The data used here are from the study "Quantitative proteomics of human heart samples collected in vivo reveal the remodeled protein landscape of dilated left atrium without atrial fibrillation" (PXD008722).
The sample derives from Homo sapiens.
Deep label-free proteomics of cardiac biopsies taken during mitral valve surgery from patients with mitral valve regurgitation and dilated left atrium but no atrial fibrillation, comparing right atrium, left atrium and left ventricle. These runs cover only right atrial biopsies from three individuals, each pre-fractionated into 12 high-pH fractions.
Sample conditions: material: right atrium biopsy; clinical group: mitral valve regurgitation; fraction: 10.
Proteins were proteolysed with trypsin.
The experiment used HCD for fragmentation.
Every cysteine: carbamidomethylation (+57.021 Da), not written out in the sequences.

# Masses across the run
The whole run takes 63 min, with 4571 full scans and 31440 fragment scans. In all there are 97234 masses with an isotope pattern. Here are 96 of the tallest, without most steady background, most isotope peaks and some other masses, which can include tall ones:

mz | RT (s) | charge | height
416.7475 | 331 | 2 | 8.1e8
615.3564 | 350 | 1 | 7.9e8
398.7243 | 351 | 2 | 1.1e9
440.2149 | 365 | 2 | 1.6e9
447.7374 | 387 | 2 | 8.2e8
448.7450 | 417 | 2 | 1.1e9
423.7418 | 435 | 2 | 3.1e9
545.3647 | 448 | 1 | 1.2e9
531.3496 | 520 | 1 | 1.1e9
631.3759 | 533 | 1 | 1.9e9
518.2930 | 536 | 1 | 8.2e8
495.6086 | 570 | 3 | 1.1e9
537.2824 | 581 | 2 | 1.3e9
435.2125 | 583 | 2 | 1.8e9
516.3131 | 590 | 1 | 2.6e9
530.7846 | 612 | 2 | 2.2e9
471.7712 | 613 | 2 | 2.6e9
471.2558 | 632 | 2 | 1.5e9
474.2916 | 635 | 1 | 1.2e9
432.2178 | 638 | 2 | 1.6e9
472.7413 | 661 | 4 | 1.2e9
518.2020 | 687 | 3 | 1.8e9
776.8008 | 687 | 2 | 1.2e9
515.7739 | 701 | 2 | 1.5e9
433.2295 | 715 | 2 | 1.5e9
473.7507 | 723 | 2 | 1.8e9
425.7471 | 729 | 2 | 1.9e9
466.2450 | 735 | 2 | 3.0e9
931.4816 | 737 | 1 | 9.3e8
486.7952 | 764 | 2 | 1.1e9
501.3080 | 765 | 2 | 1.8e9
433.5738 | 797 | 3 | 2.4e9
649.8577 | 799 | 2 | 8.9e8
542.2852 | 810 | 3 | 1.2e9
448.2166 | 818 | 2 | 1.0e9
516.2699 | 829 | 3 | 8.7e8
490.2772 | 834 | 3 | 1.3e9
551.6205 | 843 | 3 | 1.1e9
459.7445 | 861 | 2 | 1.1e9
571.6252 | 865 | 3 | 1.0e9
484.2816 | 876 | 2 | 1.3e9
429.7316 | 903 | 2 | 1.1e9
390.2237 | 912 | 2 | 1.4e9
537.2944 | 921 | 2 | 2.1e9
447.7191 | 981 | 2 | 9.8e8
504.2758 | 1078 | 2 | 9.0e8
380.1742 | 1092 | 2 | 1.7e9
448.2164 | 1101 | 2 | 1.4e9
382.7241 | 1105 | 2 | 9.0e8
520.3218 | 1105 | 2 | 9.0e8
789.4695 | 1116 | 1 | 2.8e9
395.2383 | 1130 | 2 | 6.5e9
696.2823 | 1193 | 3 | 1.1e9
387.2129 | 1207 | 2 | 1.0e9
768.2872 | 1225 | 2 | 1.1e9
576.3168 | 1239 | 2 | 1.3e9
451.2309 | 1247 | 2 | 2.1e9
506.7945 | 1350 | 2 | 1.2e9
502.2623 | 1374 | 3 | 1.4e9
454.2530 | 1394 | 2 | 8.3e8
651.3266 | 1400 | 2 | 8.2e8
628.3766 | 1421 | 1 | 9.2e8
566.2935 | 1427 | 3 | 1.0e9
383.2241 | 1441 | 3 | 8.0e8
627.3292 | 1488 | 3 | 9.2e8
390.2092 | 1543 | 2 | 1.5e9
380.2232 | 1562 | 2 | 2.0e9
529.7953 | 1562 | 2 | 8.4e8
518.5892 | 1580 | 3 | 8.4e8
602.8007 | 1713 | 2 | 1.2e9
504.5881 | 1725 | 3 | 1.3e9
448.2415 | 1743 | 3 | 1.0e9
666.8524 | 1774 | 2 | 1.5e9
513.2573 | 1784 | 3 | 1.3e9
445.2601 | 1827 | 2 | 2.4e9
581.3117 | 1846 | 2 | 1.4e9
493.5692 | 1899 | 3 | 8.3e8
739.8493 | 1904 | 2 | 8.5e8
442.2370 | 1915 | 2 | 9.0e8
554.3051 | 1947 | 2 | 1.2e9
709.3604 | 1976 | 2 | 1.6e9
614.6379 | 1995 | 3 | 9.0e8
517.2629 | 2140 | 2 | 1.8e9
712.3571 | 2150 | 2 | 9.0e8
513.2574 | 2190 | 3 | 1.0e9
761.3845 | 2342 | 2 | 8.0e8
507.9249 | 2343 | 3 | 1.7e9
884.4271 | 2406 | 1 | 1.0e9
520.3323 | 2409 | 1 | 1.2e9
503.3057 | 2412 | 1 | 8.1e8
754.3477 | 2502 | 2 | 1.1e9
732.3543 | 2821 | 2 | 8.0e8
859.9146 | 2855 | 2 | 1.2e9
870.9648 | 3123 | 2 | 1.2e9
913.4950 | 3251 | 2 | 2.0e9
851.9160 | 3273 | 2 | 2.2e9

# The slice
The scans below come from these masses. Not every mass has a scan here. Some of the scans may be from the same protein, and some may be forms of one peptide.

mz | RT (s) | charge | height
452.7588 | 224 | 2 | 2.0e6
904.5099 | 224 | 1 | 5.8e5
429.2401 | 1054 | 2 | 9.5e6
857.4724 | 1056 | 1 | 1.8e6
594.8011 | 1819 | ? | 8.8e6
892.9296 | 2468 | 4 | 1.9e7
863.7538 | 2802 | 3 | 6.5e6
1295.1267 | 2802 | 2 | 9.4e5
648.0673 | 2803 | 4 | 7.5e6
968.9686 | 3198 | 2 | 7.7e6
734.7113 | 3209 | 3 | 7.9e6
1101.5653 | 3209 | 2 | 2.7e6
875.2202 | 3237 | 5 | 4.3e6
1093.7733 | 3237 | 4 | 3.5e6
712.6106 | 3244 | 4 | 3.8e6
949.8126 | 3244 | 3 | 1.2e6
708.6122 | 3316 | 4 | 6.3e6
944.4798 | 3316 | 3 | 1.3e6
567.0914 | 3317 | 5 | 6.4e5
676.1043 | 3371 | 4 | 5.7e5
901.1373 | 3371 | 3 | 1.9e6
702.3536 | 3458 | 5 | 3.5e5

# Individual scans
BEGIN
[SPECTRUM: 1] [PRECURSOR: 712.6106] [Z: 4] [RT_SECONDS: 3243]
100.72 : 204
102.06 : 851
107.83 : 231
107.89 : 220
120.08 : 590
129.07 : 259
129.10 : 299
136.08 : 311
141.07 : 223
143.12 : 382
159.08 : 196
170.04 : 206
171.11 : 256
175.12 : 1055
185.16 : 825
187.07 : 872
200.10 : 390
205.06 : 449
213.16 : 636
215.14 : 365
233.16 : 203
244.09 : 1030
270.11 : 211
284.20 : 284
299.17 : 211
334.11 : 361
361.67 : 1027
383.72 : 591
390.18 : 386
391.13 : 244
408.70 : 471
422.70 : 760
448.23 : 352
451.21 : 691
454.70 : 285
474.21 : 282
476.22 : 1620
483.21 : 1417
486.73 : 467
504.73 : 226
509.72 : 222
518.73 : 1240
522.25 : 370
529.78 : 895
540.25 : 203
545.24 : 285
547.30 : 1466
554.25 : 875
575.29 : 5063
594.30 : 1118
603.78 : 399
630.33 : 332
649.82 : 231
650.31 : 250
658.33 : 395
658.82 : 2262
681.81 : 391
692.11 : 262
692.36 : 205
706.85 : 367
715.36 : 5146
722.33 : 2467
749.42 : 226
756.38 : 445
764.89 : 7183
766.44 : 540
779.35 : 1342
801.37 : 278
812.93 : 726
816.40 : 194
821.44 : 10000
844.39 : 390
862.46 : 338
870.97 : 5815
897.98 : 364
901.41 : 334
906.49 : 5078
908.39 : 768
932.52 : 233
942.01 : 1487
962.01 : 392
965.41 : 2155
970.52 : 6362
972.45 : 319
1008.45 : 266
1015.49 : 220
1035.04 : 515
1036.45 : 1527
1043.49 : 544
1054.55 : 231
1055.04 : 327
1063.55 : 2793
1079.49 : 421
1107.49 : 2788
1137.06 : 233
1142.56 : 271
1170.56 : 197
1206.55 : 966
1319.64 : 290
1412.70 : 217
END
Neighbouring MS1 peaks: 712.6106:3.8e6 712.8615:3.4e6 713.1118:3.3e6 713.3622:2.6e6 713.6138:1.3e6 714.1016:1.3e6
Plausible peptides:
1. RDGFVM(ox)GEGAAVLVLEEYEHAVQRR, 99%
From: 3-oxoacyl-[acyl-carrier-protein] synthase, mitochondrial (OXSM, Q9NWU1)
Assigned peaks: imm(E) = 102.06 | imm(F) = 120.08 | internal-GA = 129.07 | imm(Y) = 136.08 | internal-AV-CO = 143.12 | internal-GE-CO = 159.08 | internal-AV = 171.11 | y1 = 175.12 | internal-VL-CO = 185.16 | internal-GE = 187.07 | internal-GAA = 200.10 | internal-M(ox)G = 205.06 | internal-VL = 213.16 | internal-GEG = 244.09 | internal-AVL = 284.20 | internal-AVQ = 299.17 | internal-M(ox)GE = 334.11 | b6^2 = 361.67 | y6^2 = 383.72 | b7^2 = 390.18 | internal-M(ox)GEG = 391.13 | a4 = 448.23 | b8^2 = 454.70 | b9-H2O^2 = 474.21 | b4 = 476.22 | b9^2 = 483.21 | b10-H2O^2 = 509.72 | b10^2 = 518.73 | y8^2 = 529.78 | b11-H2O^2 = 545.24 | a5 = 547.30 | b11^2 = 554.25 | b5 = 575.29 | y9^2 = 594.30 | b12^2 = 603.78 | y10-H2O^2 = 649.82 | y10-NH3^2 = 650.31 | b6-CH4SO = 658.33 | y10^2 = 658.82 | y11-NH3^2 = 706.85 | y11^2 = 715.36 | b6 = 722.33 | y6-NH3 = 749.42 | y12-NH3^2 = 756.38 | y12^2 = 764.89 | y6 = 766.44 | b7 = 779.35 | y13-NH3^2 = 812.93 | y13^2 = 821.44 | b8-CH4SO = 844.39 | y14-NH3^2 = 862.46 | y14^2 = 870.97 | y15-NH3^2 = 897.98 | b9-CH4SO = 901.41 | y15^2 = 906.49 | b8 = 908.39 | y16^2 = 942.01 | y17-NH3^2 = 962.01 | b9 = 965.41 | y17^2 = 970.52 | b10-CH4SO = 972.45 | a10 = 1008.45 | y18^2 = 1035.04 | b10 = 1036.45 | b11-CH4SO = 1043.49 | y19-H2O^2 = 1054.55 | y19-NH3^2 = 1055.04 | y19^2 = 1063.55 | a11 = 1079.49 | b11 = 1107.49 | y20^2 = 1137.06 | b12-CH4SO = 1142.56 | y9-NH3 = 1170.56 | b12 = 1206.55 | b13 = 1319.64 | y11-NH3 = 1412.70

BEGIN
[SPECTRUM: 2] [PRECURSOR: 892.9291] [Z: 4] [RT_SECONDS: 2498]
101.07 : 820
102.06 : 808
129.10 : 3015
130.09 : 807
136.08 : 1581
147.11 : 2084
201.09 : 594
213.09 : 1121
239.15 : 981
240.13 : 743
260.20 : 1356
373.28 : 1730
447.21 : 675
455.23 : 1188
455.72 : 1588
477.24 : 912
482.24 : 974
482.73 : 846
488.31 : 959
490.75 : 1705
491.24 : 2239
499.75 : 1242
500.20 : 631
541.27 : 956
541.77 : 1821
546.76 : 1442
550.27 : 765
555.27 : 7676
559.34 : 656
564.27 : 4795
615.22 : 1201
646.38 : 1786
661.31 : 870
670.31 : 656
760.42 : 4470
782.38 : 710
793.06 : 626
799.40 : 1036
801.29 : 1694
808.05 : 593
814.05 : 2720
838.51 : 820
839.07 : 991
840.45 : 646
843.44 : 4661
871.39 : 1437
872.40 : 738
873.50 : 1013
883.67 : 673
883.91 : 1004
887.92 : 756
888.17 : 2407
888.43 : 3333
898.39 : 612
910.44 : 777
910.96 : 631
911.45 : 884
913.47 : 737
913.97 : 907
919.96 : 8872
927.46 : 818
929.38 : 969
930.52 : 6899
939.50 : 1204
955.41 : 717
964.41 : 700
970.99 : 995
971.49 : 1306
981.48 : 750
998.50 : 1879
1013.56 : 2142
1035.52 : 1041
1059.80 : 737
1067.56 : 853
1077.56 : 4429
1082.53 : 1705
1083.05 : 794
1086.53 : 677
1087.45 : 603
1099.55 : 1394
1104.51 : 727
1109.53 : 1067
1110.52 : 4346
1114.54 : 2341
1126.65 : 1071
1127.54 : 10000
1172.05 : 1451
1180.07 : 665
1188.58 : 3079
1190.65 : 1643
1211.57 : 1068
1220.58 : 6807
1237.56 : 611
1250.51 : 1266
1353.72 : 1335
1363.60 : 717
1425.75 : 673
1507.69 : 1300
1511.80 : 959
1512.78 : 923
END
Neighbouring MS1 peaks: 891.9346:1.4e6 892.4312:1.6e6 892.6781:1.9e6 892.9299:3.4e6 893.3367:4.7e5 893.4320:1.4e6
Plausible peptides:
1. LEYFHSM(ox)LSSSWIEASSCAALEMPIHSDILK, 35%
Assigned peaks: imm(E) = 102.06 | y1-H2O = 129.10 | y1-NH3 = 130.09 | imm(Y) = 136.08 | y1 = 147.11 | y2 = 260.20 | y3 = 373.28 | y4 = 488.31 | y14^2 = 799.40 | p-H2O^4 = 888.43 | y29^3 = 1109.53 | y20-NH3^2 = 1127.54 | b24-H2O^2 = 1363.60

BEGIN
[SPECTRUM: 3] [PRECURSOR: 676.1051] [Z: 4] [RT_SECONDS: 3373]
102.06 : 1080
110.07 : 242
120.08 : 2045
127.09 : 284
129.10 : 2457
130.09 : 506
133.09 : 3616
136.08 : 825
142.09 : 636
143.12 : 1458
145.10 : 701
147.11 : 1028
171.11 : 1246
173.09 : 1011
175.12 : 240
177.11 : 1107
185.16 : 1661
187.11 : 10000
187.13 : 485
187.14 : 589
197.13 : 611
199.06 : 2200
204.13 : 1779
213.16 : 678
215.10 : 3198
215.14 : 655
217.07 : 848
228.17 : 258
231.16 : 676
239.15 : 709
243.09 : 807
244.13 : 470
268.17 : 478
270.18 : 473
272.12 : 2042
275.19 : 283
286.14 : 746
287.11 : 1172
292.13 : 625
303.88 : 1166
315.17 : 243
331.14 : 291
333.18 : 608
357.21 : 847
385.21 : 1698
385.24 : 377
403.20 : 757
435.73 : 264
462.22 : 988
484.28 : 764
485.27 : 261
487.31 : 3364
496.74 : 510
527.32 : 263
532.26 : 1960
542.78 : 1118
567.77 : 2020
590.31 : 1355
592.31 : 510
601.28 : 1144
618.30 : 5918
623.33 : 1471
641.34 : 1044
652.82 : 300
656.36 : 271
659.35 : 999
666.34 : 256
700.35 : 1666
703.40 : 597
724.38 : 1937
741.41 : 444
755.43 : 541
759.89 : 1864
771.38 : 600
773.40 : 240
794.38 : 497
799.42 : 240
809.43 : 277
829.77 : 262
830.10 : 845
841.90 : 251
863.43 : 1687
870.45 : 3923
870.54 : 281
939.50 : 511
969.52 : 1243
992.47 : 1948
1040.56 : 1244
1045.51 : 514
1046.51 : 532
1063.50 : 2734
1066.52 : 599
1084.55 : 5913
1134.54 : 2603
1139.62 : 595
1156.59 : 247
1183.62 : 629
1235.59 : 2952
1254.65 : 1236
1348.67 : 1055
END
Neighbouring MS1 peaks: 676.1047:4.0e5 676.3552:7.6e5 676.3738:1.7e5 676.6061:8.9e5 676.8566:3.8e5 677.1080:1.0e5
Plausible peptides:
1. DVGLVKEEVDVAVITAAECLKEEGK, 99%
From: Zinc finger FYVE domain-containing protein 16 (ZFYVE16, Q7Z3T8)
Assigned peaks: imm(E) = 102.06 | y1-H2O = 129.10 | y1-NH3 = 130.09 | internal-GL-CO = 143.12 | internal-TA-CO = 145.10 | y1 = 147.11 | internal-GL = 171.11 | internal-TA = 173.09 | internal-LV-CO = 185.16 | a2 = 187.11 | internal-IT-CO = 187.14 | internal-IT-H2O = 197.13 | y2 = 204.13 | internal-LV = 213.16 | b2 = 215.10 | internal-IT = 215.14 | internal-VK = 228.17 | a3 = 244.13 | internal-VGL = 270.18 | b3 = 272.12 | internal-DVA = 286.14 | y3-H2O = 315.17 | y3 = 333.18 | a4 = 357.21 | b4 = 385.21 | b8^2 = 435.73 | y4 = 462.22 | b5 = 484.28 | b9^2 = 485.27 | y8^2 = 496.74 | y9^2 = 532.26 | b10^2 = 542.78 | y10^2 = 567.77 | y5 = 590.31 | b11^2 = 592.31 | y11^2 = 618.30 | y6 = 703.40 | y13^2 = 724.38 | b7 = 741.41 | y14^2 = 759.89 | y15^2 = 809.43 | y23^3 = 829.77 | y7 = 863.43 | b8 = 870.45 | b9 = 969.52 | y8 = 992.47 | y9 = 1063.50 | b10 = 1084.55 | y10 = 1134.54 | b11 = 1183.62 | y11 = 1235.59 | b12 = 1254.65 | y12 = 1348.67

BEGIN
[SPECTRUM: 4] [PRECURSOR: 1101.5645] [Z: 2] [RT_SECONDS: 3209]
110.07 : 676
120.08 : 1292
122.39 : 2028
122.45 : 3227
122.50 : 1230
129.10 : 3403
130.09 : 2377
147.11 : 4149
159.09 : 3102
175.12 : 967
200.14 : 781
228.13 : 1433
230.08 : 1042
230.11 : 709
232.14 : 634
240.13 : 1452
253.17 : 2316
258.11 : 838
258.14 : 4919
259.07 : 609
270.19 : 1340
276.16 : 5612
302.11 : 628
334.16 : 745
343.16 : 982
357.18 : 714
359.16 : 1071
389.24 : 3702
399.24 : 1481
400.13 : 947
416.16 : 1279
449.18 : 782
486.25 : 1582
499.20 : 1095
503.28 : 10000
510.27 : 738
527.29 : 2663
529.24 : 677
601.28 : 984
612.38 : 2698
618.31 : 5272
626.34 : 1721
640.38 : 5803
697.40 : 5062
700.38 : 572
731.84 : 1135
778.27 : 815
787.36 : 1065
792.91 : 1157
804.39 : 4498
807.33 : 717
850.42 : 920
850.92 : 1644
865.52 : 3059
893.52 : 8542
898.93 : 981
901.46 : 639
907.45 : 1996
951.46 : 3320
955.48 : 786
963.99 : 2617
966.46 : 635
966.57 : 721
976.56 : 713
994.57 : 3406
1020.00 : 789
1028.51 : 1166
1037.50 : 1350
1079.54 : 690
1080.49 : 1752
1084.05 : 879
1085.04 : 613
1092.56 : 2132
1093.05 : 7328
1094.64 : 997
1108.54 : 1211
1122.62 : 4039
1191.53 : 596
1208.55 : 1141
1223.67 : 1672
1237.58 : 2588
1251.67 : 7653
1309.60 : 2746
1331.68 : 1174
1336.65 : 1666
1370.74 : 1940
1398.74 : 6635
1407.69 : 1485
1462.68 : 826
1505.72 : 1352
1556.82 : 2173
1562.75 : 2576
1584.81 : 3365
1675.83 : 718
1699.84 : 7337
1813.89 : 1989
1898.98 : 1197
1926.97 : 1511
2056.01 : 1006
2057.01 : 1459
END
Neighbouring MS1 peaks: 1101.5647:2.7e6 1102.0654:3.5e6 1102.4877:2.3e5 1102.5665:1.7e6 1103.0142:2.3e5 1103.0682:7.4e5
Plausible peptides:
1. LREQLGPVTQEFWDNLEK, 99%
From: Apolipoprotein A-I (APOA1, P02647)
Assigned peaks: imm(F) = 120.08 | y1-H2O = 129.10 | y1-NH3 = 130.09 | y1 = 147.11 | imm(W) = 159.09 | internal-NL-CO = 200.14 | internal-NL = 228.13 | internal-DN = 230.08 | internal-TQ = 230.11 | b2-NH3 = 253.17 | internal-EQ = 258.11 | y2-H2O = 258.14 | b2 = 270.19 | y2 = 276.16 | internal-WD = 302.11 | internal-FW = 334.16 | internal-DNL = 343.16 | internal-NLE = 357.18 | internal-TQE = 359.16 | y3 = 389.24 | b3 = 399.24 | internal-WDN = 416.16 | internal-FWD = 449.18 | y4-NH3 = 486.25 | y4 = 503.28 | b4-NH3 = 510.27 | b4 = 527.29 | internal-WDNL = 529.24 | y5-NH3 = 601.28 | a5 = 612.38 | y5 = 618.31 | b11^2 = 626.34 | b5 = 640.38 | b6 = 697.40 | y6-NH3 = 787.36 | b13^2 = 792.91 | y6 = 804.39 | b14^2 = 850.42 | b14^2+i = 850.92 | a8 = 865.52 | b8 = 893.52 | b15-NH3^2 = 898.93 | b15^2 = 907.45 | y7 = 951.46 | b16-NH3^2 = 955.48 | b16^2 = 963.99 | a9 = 966.57 | b9-H2O = 976.56 | b9 = 994.57 | b17-NH3^2 = 1020.00 | b17^2 = 1028.51 | y8 = 1080.49 | p-H2O^2 = 1092.56 | p-NH3^2 = 1093.05 | a10 = 1094.64 | b10 = 1122.62 | y9-NH3 = 1191.53 | y9 = 1208.55 | a11 = 1223.67 | b11 = 1251.67 | y10 = 1309.60 | a12 = 1370.74 | b12 = 1398.74 | y12 = 1505.72 | a13 = 1556.82 | y13 = 1562.75 | b13 = 1584.81 | y14 = 1675.83 | b14 = 1699.84 | b15 = 1813.89 | a16 = 1898.98 | b16 = 1926.97 | b17 = 2056.01 | b17+i = 2057.01

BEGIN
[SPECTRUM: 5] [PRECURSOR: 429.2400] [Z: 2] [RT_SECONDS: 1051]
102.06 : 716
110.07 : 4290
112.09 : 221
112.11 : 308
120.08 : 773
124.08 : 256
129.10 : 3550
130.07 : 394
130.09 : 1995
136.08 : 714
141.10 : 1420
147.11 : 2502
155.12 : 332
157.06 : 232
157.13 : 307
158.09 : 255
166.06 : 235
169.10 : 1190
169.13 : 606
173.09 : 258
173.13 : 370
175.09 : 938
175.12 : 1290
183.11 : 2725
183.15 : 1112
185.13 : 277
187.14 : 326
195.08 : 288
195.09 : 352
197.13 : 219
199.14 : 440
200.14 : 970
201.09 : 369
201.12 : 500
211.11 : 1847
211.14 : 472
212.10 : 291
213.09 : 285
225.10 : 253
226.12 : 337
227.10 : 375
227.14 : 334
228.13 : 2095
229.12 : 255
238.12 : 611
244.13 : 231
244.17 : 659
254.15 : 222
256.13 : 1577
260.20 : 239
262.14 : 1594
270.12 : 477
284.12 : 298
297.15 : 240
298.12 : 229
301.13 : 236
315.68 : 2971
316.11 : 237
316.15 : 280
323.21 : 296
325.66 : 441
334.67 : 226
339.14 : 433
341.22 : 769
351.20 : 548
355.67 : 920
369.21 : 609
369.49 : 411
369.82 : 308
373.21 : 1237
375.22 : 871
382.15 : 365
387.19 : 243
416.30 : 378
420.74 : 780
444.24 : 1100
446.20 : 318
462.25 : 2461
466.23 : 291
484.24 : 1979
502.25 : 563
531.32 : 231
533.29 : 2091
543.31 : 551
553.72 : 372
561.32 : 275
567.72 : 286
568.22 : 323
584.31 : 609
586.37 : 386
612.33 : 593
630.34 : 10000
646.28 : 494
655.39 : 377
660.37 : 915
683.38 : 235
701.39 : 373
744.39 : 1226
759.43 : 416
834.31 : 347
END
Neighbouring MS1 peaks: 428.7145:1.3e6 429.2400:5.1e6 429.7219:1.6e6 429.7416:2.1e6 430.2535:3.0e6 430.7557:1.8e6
Plausible peptides:
1. INPASLDK, 99%
From: Scavenger receptor cysteine-rich type 1 protein M130 (CD163, Q86VB7)
Assigned peaks: y1-H2O = 129.10 | y1-NH3 = 130.09 | y1 = 147.11 | a2 = 200.14 | b2-NH3 = 211.11 | b2 = 228.13 | internal-PAS-H2O = 238.12 | y2-H2O = 244.13 | internal-PAS = 256.13 | y2 = 262.14 | y6^2 = 315.68 | internal-SLD = 316.15 | internal-PASL = 369.21 | y3 = 375.22 | internal-ASLD = 387.19 | y4-H2O = 444.24 | y4 = 462.25 | b5-NH3 = 466.23 | internal-PASLD = 484.24 | y5 = 533.29 | y6-H2O = 612.33 | y6 = 630.34 | y7 = 744.39

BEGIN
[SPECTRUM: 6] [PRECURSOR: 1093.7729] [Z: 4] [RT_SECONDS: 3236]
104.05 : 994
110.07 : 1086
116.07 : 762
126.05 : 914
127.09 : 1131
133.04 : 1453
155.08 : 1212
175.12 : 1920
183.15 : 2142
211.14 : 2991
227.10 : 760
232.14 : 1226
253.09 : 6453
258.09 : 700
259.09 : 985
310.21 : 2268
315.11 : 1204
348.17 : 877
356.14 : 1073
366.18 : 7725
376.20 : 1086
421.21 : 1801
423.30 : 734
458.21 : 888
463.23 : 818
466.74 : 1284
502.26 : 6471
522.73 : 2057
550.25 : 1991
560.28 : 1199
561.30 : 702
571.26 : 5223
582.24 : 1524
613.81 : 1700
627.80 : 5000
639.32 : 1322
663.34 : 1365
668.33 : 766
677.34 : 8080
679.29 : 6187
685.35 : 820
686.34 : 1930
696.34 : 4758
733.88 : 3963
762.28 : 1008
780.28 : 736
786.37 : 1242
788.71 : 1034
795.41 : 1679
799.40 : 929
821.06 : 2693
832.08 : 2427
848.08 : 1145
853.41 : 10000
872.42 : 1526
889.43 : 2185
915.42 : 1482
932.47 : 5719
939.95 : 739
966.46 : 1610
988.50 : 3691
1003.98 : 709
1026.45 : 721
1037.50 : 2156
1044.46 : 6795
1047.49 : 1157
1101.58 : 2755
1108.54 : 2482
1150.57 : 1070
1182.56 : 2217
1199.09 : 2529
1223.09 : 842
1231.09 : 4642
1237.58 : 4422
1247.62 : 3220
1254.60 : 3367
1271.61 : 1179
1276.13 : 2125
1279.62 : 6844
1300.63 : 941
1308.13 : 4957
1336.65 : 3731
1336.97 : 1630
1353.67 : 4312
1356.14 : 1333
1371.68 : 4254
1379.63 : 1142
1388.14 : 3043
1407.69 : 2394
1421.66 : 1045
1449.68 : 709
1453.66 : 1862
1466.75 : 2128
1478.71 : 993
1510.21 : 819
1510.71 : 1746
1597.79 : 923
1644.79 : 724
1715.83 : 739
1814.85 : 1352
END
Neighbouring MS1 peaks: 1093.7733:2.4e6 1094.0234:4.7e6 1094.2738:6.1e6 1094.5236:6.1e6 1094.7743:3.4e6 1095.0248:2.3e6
Plausible peptides:
1. DHLPPPEEEPLVLMCGPPPM(ox)IQYACLPNLDHVGHPTER, 99%
From: NADH-cytochrome b5 reductase 3 (CYB5R3, P00387)
Assigned peaks: imm(M) = 104.05 | imm(H) = 110.07 | internal-GP-CO = 127.09 | imm(C(cam)) = 133.04 | internal-GP = 155.08 | y1 = 175.12 | internal-LP-CO = 183.15 | internal-LP = 211.14 | internal-PE = 227.10 | b2 = 253.09 | internal-EE = 259.09 | internal-PLV = 310.21 | internal-CGP = 315.11 | b3-H2O = 348.17 | internal-PEE = 356.14 | b3 = 366.18 | internal-PPPE = 421.21 | internal-PLVL = 423.30 | b8^2 = 458.21 | b4 = 463.23 | y8^2 = 466.74 | y4 = 502.26 | b9^2 = 522.73 | internal-PPPEE = 550.25 | b5 = 560.28 | b10^2 = 571.26 | internal-PPEEE = 582.24 | b11^2 = 627.80 | y5 = 639.32 | b12-H2O^2 = 668.33 | b12^2 = 677.34 | internal-PPPEEE = 679.29 | y12^2 = 686.34 | y6 = 696.34 | b13^2 = 733.88 | b7 = 786.37 | y20^3 = 788.71 | y7 = 795.41 | b14^2 = 799.40 | y21^3 = 821.06 | y22^3 = 853.41 | y23^3 = 872.42 | b8 = 915.42 | y8 = 932.47 | y16^2 = 939.95 | y17^2 = 1003.98 | b9-H2O = 1026.45 | b9 = 1044.46 | y9 = 1047.49 | y20-CH4SO^2 = 1150.57 | y20^2 = 1182.56 | y21-CH4SO^2 = 1199.09 | y21^2 = 1231.09 | y22-CH4SO^2 = 1247.62 | b11 = 1254.60 | y23-CH4SO^2 = 1276.13 | y22^2 = 1279.62 | y23^2 = 1308.13 | b12 = 1353.67 | y24-CH4SO^2 = 1356.14 | y12 = 1371.68 | y24-NH3^2 = 1379.63 | y24^2 = 1388.14 | y25-CH4SO^2 = 1421.66 | y25^2 = 1453.66 | b13 = 1466.75 | y26^2 = 1510.21 | y26^2+i = 1510.71 | b14 = 1597.79 | y14 = 1644.79 | y15 = 1715.83 | b16 = 1814.85

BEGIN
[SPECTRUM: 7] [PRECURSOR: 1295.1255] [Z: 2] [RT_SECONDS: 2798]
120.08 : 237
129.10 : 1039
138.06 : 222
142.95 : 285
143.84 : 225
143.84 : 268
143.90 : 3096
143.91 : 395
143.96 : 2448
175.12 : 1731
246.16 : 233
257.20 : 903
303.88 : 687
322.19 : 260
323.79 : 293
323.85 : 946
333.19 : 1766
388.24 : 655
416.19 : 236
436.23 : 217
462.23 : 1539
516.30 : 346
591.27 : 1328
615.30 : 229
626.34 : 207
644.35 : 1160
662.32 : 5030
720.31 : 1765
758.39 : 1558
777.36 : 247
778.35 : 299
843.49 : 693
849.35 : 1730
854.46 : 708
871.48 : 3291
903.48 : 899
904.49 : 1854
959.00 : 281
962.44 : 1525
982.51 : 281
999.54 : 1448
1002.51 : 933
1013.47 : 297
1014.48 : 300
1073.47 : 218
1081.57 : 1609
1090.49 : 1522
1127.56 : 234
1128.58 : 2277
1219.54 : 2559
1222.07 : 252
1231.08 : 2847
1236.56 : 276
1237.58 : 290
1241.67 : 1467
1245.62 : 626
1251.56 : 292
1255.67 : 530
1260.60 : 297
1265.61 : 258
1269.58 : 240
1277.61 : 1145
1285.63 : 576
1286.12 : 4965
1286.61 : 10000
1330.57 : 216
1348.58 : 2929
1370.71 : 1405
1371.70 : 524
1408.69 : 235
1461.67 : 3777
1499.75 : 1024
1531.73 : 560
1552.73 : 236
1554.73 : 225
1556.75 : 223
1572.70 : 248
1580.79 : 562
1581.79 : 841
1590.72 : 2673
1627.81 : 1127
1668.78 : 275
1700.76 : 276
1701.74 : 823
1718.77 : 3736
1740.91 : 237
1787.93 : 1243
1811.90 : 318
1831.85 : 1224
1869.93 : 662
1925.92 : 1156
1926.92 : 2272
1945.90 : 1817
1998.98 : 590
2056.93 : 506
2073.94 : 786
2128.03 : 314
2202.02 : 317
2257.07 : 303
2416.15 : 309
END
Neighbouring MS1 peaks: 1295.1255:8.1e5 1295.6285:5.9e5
Plausible peptides:
1. KKMQQNIQELEEQLEEEESAR, 99%
From: Myosin-9 (MYH9, P35579)
Assigned peaks: y1 = 175.12 | y2 = 246.16 | b2 = 257.20 | y3 = 333.19 | b3 = 388.24 | y4 = 462.23 | b4 = 516.30 | y5 = 591.27 | b5-H2O = 626.34 | b5 = 644.35 | y6 = 720.31 | b6 = 758.39 | a7 = 843.49 | y7 = 849.35 | b7-NH3 = 854.46 | b7 = 871.48 | y8 = 962.44 | b8-NH3 = 982.51 | b8 = 999.54 | y9-NH3 = 1073.47 | y9 = 1090.49 | b9 = 1128.58 | y10 = 1219.54 | y20-H2O^2 = 1222.07 | y20^2 = 1231.08 | b10 = 1241.67 | p-H2O^2 = 1286.12 | p-NH3^2 = 1286.61 | y11-H2O = 1330.57 | y11 = 1348.58 | b11 = 1370.71 | y12 = 1461.67 | b12 = 1499.75 | y13-H2O = 1572.70 | y13 = 1590.72 | b13 = 1627.81 | y14-H2O = 1700.76 | y14-NH3 = 1701.74 | y14 = 1718.77 | b14 = 1740.91 | y15 = 1831.85 | b15 = 1869.93 | y16 = 1945.90 | b16 = 1998.98 | y17-NH3 = 2056.93 | y17 = 2073.94 | b17 = 2128.03 | y18 = 2202.02 | b18 = 2257.07

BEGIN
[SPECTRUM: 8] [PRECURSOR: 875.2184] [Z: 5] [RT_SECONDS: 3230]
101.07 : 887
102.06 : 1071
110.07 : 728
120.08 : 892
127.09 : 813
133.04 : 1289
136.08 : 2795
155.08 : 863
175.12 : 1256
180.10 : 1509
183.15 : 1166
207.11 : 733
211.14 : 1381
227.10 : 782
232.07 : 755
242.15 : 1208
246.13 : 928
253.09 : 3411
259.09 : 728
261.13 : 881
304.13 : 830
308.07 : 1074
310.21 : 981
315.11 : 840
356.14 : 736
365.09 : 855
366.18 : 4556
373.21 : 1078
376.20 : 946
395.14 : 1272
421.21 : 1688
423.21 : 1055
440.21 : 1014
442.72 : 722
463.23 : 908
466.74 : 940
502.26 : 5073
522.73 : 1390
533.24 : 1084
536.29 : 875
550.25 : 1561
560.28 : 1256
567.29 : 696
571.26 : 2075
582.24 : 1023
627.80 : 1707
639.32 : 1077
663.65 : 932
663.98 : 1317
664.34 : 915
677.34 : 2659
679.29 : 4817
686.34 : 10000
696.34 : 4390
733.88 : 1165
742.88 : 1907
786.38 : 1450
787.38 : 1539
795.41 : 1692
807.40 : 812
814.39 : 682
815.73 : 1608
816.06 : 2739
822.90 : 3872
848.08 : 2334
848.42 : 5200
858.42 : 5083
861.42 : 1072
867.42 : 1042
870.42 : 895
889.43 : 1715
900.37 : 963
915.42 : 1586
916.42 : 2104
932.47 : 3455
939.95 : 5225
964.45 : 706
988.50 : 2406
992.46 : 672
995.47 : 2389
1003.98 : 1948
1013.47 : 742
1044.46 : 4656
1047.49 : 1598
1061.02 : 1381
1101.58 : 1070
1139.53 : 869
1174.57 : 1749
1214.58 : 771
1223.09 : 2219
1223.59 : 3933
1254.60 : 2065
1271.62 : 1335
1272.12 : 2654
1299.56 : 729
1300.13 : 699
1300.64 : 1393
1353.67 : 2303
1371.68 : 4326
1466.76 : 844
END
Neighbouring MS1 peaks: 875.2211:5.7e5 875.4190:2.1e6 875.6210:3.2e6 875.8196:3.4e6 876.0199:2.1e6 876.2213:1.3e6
Same neutral mass as scan 6, in a different charge state and at about the same time. A modification may sit on another residue here, which would move the fragments between the two sites. Shared peaks include scan 6's y7, y8, y8^2, y9, y12, y12^2, y16^2 and y17^2.
Plausible peptides:
1. DHLPPPEEEPLVLM(ox)CGPPPMIQYACLPNLDHVGHPTER, 99%
From: NADH-cytochrome b5 reductase 3 (CYB5R3, P00387)
Assigned peaks: imm(Q) = 101.07 | imm(E) = 102.06 | imm(H) = 110.07 | internal-GP-CO = 127.09 | imm(C(cam)) = 133.04 | imm(Y) = 136.08 | internal-GP = 155.08 | y1 = 175.12 | internal-LP-CO = 183.15 | internal-LP = 211.14 | internal-PE = 227.10 | internal-AC = 232.07 | internal-IQ = 242.15 | b2 = 253.09 | internal-EE = 259.09 | internal-LM(ox) = 261.13 | internal-M(ox)C = 308.07 | internal-PLV = 310.21 | internal-CGP = 315.11 | internal-PEE = 356.14 | internal-M(ox)CG = 365.09 | b3 = 366.18 | internal-YAC = 395.14 | internal-PPPE = 421.21 | internal-PPPM = 423.21 | internal-PNLD = 440.21 | b4 = 463.23 | y8^2 = 466.74 | y4 = 502.26 | b9^2 = 522.73 | internal-PPPMI = 536.29 | internal-PPPEE = 550.25 | b5 = 560.28 | internal-PPMIQ = 567.29 | b10^2 = 571.26 | internal-PPEEE = 582.24 | b11^2 = 627.80 | y5 = 639.32 | internal-PPPMIQ = 664.34 | b12^2 = 677.34 | internal-PPPEEE = 679.29 | y12^2 = 686.34 | y6 = 696.34 | b13^2 = 733.88 | y13^2 = 742.88 | b7 = 786.38 | y7 = 795.41 | b14^2 = 807.40 | y14-NH3^2 = 814.39 | y21^3 = 815.73 | y21^3+i = 816.06 | y14^2 = 822.90 | y22^3 = 848.08 | y22^3+i = 848.42 | y15^2 = 858.42 | b8 = 915.42 | y8 = 932.47 | y16^2 = 939.95 | b17^2 = 964.45 | y17-NH3^2 = 995.47 | y17^2 = 1003.98 | b9 = 1044.46 | y9 = 1047.49 | y20^2 = 1174.57 | y21-NH3^2 = 1214.58 | y21^2 = 1223.09 | y21^2+i = 1223.59 | b11 = 1254.60 | y22^2 = 1271.62 | y22^2+i = 1272.12 | y23^2 = 1300.13 | y23^2+i = 1300.64 | b12 = 1353.67 | y12 = 1371.68 | b13 = 1466.76

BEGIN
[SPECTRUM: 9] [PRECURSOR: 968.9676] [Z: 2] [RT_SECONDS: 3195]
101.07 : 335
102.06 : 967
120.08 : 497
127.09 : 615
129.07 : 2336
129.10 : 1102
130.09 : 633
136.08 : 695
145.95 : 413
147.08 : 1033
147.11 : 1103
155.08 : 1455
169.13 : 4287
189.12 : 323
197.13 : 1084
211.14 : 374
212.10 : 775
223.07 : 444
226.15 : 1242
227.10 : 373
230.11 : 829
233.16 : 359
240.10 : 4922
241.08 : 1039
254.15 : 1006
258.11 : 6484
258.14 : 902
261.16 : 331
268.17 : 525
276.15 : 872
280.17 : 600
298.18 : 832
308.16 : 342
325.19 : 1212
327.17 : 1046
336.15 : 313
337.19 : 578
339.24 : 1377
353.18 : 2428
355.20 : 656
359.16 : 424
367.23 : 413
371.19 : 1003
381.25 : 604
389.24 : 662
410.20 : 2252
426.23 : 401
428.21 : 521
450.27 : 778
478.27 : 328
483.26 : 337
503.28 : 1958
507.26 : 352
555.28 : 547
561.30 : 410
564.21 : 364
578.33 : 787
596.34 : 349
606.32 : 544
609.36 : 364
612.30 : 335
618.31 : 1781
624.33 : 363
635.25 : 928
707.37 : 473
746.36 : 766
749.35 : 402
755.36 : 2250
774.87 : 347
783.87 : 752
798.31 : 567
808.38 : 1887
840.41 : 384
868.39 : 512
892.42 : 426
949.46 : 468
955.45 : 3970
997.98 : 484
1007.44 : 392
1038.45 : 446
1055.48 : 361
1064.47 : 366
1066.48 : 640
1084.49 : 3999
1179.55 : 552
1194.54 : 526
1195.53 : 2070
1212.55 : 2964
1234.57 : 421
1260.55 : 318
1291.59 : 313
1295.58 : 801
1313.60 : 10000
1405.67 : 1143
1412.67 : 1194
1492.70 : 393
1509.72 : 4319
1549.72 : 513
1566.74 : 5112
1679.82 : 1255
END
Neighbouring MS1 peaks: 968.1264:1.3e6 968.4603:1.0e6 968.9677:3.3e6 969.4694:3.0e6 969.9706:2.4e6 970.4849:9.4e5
Compared with scan 4, the neutral mass is about 265.19 Da lighter. The peaks in common include scan 4's y1, y2, y3, y4 and y5.
Plausible peptides:
1. EQLGPVTQEFW(kyn)DNLEK, 90%
From: Apolipoprotein A-I (APOA1, P02647)
Assigned peaks: imm(Q) = 101.07 | a1 = 102.06 | imm(F) = 120.08 | internal-GP-CO = 127.09 | y1-H2O = 129.10 | y1-NH3 = 130.09 | y1 = 147.11 | internal-GP = 155.08 | internal-PV-CO = 169.13 | internal-PV = 197.13 | a2 = 230.11 | b2-H2O = 240.10 | b2-NH3 = 241.08 | internal-GPV = 254.15 | b2 = 258.11 | y2-H2O = 258.14 | internal-LGP = 268.17 | y2 = 276.15 | internal-PVT-H2O = 280.17 | internal-PVT = 298.18 | b3-H2O = 353.18 | internal-GPVT = 355.20 | internal-TQE = 359.16 | internal-LGPV = 367.23 | b3 = 371.19 | y3 = 389.24 | b4-H2O = 410.20 | internal-PVTQ = 426.23 | b4 = 428.21 | y4 = 503.28 | b5-H2O = 507.26 | internal-PVTQE = 555.28 | a6 = 596.34 | b6-H2O = 606.32 | y5 = 618.31 | b6 = 624.33 | b7-H2O = 707.37 | y12-H2O^2 = 746.36 | y12^2 = 755.36 | y13-H2O^2 = 774.87 | y13^2 = 783.87 | y6 = 808.38 | y14^2 = 840.41 | y7 = 955.45 | y8-H2O = 1066.48 | y8 = 1084.49 | y9-H2O = 1194.54 | y9-NH3 = 1195.53 | y9 = 1212.55 | y10-H2O = 1295.58 | y10 = 1313.60 | y11 = 1412.67 | y12-NH3 = 1492.70 | y12 = 1509.72 | y13-NH3 = 1549.72 | y13 = 1566.74 | y14 = 1679.82

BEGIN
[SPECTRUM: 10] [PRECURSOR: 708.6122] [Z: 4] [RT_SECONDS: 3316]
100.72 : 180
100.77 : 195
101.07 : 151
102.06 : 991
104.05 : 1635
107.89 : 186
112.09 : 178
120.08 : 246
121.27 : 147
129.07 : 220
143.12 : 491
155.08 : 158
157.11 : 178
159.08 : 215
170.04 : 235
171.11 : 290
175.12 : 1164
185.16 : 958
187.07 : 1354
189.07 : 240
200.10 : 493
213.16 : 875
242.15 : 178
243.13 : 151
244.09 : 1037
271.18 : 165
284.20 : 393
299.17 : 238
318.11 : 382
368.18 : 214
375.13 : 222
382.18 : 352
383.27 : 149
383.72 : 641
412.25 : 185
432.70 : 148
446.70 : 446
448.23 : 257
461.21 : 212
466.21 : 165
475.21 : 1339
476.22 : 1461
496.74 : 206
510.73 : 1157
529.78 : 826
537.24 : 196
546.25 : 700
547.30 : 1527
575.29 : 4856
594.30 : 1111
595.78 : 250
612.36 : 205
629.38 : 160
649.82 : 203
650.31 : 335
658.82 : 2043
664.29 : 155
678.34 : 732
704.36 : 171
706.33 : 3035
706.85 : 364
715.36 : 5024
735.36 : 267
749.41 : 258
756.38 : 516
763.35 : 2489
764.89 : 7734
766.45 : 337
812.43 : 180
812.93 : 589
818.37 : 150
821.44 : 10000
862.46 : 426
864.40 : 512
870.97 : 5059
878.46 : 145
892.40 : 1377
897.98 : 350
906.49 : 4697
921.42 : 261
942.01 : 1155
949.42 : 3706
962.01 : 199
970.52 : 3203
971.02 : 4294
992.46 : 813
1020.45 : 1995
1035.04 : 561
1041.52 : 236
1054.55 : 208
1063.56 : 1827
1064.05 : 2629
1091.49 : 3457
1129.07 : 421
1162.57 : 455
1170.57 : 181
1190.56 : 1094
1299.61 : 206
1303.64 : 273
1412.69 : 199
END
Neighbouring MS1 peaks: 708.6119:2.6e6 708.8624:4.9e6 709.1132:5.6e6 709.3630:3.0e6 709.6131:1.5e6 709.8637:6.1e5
Relative to scan 1, this peptide measures about 15.99 Da lighter. The peaks in common include scan 1's y12^2, y13^2, y14^2, y15^2, y16^2, y17^2, y18^2 and y19^2. Moved by the same mass, divided by the ion's charge: that scan's b6 to 706.33, b7 to 763.35, b7^2 to 382.18, b8 to 892.40, b8^2 to 446.70.
Plausible peptides:
1. RDGFVMGEGAAVLVLEEYEHAVQRR, 99%
From: 3-oxoacyl-[acyl-carrier-protein] synthase, mitochondrial (OXSM, Q9NWU1)
Assigned peaks: imm(Q) = 101.07 | imm(E) = 102.06 | imm(M) = 104.05 | imm(R-NH3) = 112.09 | imm(F) = 120.08 | internal-GA = 129.07 | internal-AV-CO = 143.12 | y1-H2O = 157.11 | internal-GE-CO = 159.08 | internal-AV = 171.11 | y1 = 175.12 | internal-VL-CO = 185.16 | internal-GE = 187.07 | internal-MG = 189.07 | internal-GAA = 200.10 | internal-VL = 213.16 | internal-AAV = 242.15 | internal-LE = 243.13 | internal-GEG = 244.09 | internal-AVL = 284.20 | internal-AVQ = 299.17 | internal-MGE = 318.11 | internal-MGEG = 375.13 | b7^2 = 382.18 | internal-AVLV = 383.27 | y6^2 = 383.72 | b8^2 = 446.70 | a4 = 448.23 | b9-H2O^2 = 466.21 | b9^2 = 475.21 | b4 = 476.22 | b10^2 = 510.73 | y8^2 = 529.78 | b11-H2O^2 = 537.24 | b11^2 = 546.25 | a5 = 547.30 | b5 = 575.29 | y9^2 = 594.30 | b12^2 = 595.78 | y5-NH3 = 612.36 | y5 = 629.38 | y10-H2O^2 = 649.82 | y10-NH3^2 = 650.31 | y10^2 = 658.82 | a6 = 678.34 | p-NH3^4 = 704.36 | b6 = 706.33 | y11-NH3^2 = 706.85 | y11^2 = 715.36 | a7 = 735.36 | y6-NH3 = 749.41 | y12-NH3^2 = 756.38 | b7 = 763.35 | y12^2 = 764.89 | y6 = 766.45 | y13-H2O^2 = 812.43 | y13-NH3^2 = 812.93 | y13^2 = 821.44 | y14-NH3^2 = 862.46 | a8 = 864.40 | y14^2 = 870.97 | y7-NH3 = 878.46 | b8 = 892.40 | y15-NH3^2 = 897.98 | y15^2 = 906.49 | a9 = 921.42 | y16^2 = 942.01 | b9 = 949.42 | y17-NH3^2 = 962.01 | y17^2 = 970.52 | y17^2+i = 971.02 | a10 = 992.46 | b10 = 1020.45 | y18^2 = 1035.04 | y8-NH3 = 1041.52 | y19-H2O^2 = 1054.55 | y19^2 = 1063.56 | y19^2+i = 1064.05 | b11 = 1091.49 | y20^2 = 1129.07 | a12 = 1162.57 | y9-NH3 = 1170.57 | b12 = 1190.56 | y10-NH3 = 1299.61 | b13 = 1303.64 | y11-NH3 = 1412.69

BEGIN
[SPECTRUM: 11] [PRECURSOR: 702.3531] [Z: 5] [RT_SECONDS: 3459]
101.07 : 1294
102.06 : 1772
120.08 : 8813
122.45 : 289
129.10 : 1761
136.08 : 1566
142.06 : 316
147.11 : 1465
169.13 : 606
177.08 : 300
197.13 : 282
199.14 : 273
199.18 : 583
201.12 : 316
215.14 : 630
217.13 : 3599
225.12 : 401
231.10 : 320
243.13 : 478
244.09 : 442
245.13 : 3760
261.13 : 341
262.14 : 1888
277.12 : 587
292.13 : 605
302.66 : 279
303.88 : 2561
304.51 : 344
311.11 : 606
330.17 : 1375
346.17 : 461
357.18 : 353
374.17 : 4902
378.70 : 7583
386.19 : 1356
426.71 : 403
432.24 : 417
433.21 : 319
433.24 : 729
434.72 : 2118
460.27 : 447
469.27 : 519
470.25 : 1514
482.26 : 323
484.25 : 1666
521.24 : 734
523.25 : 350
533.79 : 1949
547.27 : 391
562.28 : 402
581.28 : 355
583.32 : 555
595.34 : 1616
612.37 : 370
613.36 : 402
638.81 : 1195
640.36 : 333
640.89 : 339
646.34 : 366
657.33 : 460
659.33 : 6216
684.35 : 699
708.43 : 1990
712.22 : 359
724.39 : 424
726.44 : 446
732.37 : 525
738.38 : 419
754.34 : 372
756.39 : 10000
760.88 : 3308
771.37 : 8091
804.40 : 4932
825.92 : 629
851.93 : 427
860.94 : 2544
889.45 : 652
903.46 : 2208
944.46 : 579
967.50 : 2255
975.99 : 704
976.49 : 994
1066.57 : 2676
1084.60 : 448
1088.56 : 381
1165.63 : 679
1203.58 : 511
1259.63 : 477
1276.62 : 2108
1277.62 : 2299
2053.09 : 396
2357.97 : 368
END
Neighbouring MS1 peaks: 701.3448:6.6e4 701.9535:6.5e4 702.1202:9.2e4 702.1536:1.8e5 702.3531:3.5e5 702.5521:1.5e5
Plausible peptides:
1. SAIRDNNPVVVLENELM(ox)YGVPFEFPPEAQSK isolated at M+2, 90%
From: Pyruvate dehydrogenase E1 component subunit beta, mitochondrial (PDHB, P11177)
Assigned peaks: imm(Q) = 101.07 | imm(E) = 102.06 | imm(F) = 120.08 | y1-H2O = 129.10 | imm(Y) = 136.08 | y1 = 147.11 | internal-PV-CO = 169.13 | internal-PV = 197.13 | internal-VV = 199.14 | internal-LE-CO = 215.14 | internal-PF-CO = 217.13 | internal-LE-H2O = 225.12 | internal-LE = 243.13 | internal-EN = 244.09 | internal-PF = 245.13 | internal-LM(ox) = 261.13 | internal-FE = 277.12 | internal-M(ox)Y = 311.11 | y6^2 = 330.17 | internal-LEN = 357.18 | internal-PFE = 374.17 | y7^2 = 378.70 | b7^2 = 386.19 | y4 = 433.24 | b8^2 = 434.72 | b9^2 = 484.25 | internal-PFEF = 521.24 | internal-PPEAQ = 523.25 | b10^2 = 533.79 | y5 = 562.28 | y10-H2O^2 = 581.28 | b11^2 = 583.32 | y11^2 = 638.81 | b6 = 657.33 | y6 = 659.33 | y7-H2O = 738.38 | b7-NH3 = 754.34 | y7 = 756.39 | b7 = 771.37 | b15^2 = 825.92 | y8 = 903.46 | b9 = 967.50 | b10 = 1066.57 | b11 = 1165.63 | y11 = 1276.62 | y11+i = 1277.62

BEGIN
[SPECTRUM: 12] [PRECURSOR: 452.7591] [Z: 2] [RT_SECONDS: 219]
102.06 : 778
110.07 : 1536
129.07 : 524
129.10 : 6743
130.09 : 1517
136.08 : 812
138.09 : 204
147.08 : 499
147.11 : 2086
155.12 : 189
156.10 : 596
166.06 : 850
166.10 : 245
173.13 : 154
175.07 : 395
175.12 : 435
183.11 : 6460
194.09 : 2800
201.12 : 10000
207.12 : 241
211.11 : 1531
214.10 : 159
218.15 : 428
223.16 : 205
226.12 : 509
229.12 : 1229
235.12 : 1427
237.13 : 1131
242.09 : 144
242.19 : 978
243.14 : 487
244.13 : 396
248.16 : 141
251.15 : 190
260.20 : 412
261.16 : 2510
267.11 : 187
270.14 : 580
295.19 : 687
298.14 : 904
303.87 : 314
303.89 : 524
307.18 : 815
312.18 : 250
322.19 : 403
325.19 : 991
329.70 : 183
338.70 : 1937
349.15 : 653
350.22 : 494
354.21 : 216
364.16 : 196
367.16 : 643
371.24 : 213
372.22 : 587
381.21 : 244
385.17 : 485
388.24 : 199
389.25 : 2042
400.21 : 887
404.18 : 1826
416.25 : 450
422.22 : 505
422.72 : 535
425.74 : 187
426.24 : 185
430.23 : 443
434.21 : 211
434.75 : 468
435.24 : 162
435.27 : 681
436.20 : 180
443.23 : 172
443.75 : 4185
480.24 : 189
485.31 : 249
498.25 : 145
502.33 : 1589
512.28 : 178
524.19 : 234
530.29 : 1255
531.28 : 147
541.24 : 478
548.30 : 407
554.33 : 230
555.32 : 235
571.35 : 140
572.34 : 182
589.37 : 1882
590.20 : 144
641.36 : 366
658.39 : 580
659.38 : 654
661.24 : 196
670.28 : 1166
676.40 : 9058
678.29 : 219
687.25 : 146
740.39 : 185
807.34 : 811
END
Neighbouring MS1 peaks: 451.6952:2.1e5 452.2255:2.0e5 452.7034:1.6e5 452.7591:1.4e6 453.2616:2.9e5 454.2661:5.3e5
Plausible peptides:
1. EVSSLKNK, 99%
From: Myosin-9 (MYH9, P35579)
Assigned peaks: a1 = 102.06 | y1-H2O = 129.10 | y1-NH3 = 130.09 | internal-SS-CO = 147.08 | y1 = 147.11 | internal-SS = 175.07 | a2 = 201.12 | b2-H2O = 211.11 | b2 = 229.12 | internal-LK = 242.19 | y2-H2O = 243.14 | y2-NH3 = 244.13 | y2 = 261.16 | y5^2 = 295.19 | b3-H2O = 298.14 | y6-H2O^2 = 329.70 | y6^2 = 338.70 | y3-H2O = 371.24 | y3-NH3 = 372.22 | b4-H2O = 385.17 | y7^2 = 388.24 | y3 = 389.25 | internal-SSLK = 416.25 | p-H2O^2 = 443.75 | y4-NH3 = 485.31 | b5-H2O = 498.25 | y4 = 502.33 | y5-H2O = 571.35 | y5-NH3 = 572.34 | y5 = 589.37 | y6-H2O = 658.39 | y6-NH3 = 659.38 | y6 = 676.40 | b7-H2O = 740.39

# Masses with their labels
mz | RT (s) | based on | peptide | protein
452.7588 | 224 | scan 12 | EVSSLKNK | MYH9
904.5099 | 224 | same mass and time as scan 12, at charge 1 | EVSSLKNK | MYH9
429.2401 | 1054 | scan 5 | INPASLDK | CD163
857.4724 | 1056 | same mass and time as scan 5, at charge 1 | INPASLDK | CD163
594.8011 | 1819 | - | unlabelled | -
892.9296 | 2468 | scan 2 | LEYFHSM(ox)LSSSWIEASSCAALEMPIHSDILK (only a guess) | -
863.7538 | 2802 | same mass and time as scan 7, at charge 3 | KKMQQNIQELEEQLEEEESAR | MYH9
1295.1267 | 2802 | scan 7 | KKMQQNIQELEEQLEEEESAR | MYH9
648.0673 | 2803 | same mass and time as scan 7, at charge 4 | KKMQQNIQELEEQLEEEESAR | MYH9
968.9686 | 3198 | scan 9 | EQLGPVTQEFW(kyn)DNLEK | APOA1
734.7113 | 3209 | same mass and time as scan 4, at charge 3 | LREQLGPVTQEFWDNLEK | APOA1
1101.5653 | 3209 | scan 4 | LREQLGPVTQEFWDNLEK | APOA1
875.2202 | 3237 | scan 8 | DHLPPPEEEPLVLM(ox)CGPPPMIQYACLPNLDHVGHPTER | CYB5R3
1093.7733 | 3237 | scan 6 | DHLPPPEEEPLVLMCGPPPM(ox)IQYACLPNLDHVGHPTER | CYB5R3
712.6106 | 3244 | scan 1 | RDGFVM(ox)GEGAAVLVLEEYEHAVQRR | OXSM
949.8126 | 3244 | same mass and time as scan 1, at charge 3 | RDGFVM(ox)GEGAAVLVLEEYEHAVQRR | OXSM
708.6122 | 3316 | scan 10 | RDGFVMGEGAAVLVLEEYEHAVQRR | OXSM
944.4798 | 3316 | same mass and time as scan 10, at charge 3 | RDGFVMGEGAAVLVLEEYEHAVQRR | OXSM
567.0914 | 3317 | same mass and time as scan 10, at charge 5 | RDGFVMGEGAAVLVLEEYEHAVQRR | OXSM
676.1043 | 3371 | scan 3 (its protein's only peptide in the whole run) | DVGLVKEEVDVAVITAAECLKEEGK | ZFYVE16 (rests on one peptide)
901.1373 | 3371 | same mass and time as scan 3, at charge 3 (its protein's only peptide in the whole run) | DVGLVKEEVDVAVITAAECLKEEGK | ZFYVE16 (rests on one peptide)
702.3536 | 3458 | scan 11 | SAIRDNNPVVVLENELM(ox)YGVPFEFPPEAQSK isolated at M+2 | PDHB

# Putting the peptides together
- Scans 4 and 9: 2 peptides of Apolipoprotein A-I (APOA1, P02647). These scans cover residues 84-101 of its 267 residues.
- Scans 7 and 12: 2 peptides of Myosin-9 (MYH9, P35579). These scans cover residues 939-959 and 1913-1920 of its 1960 residues.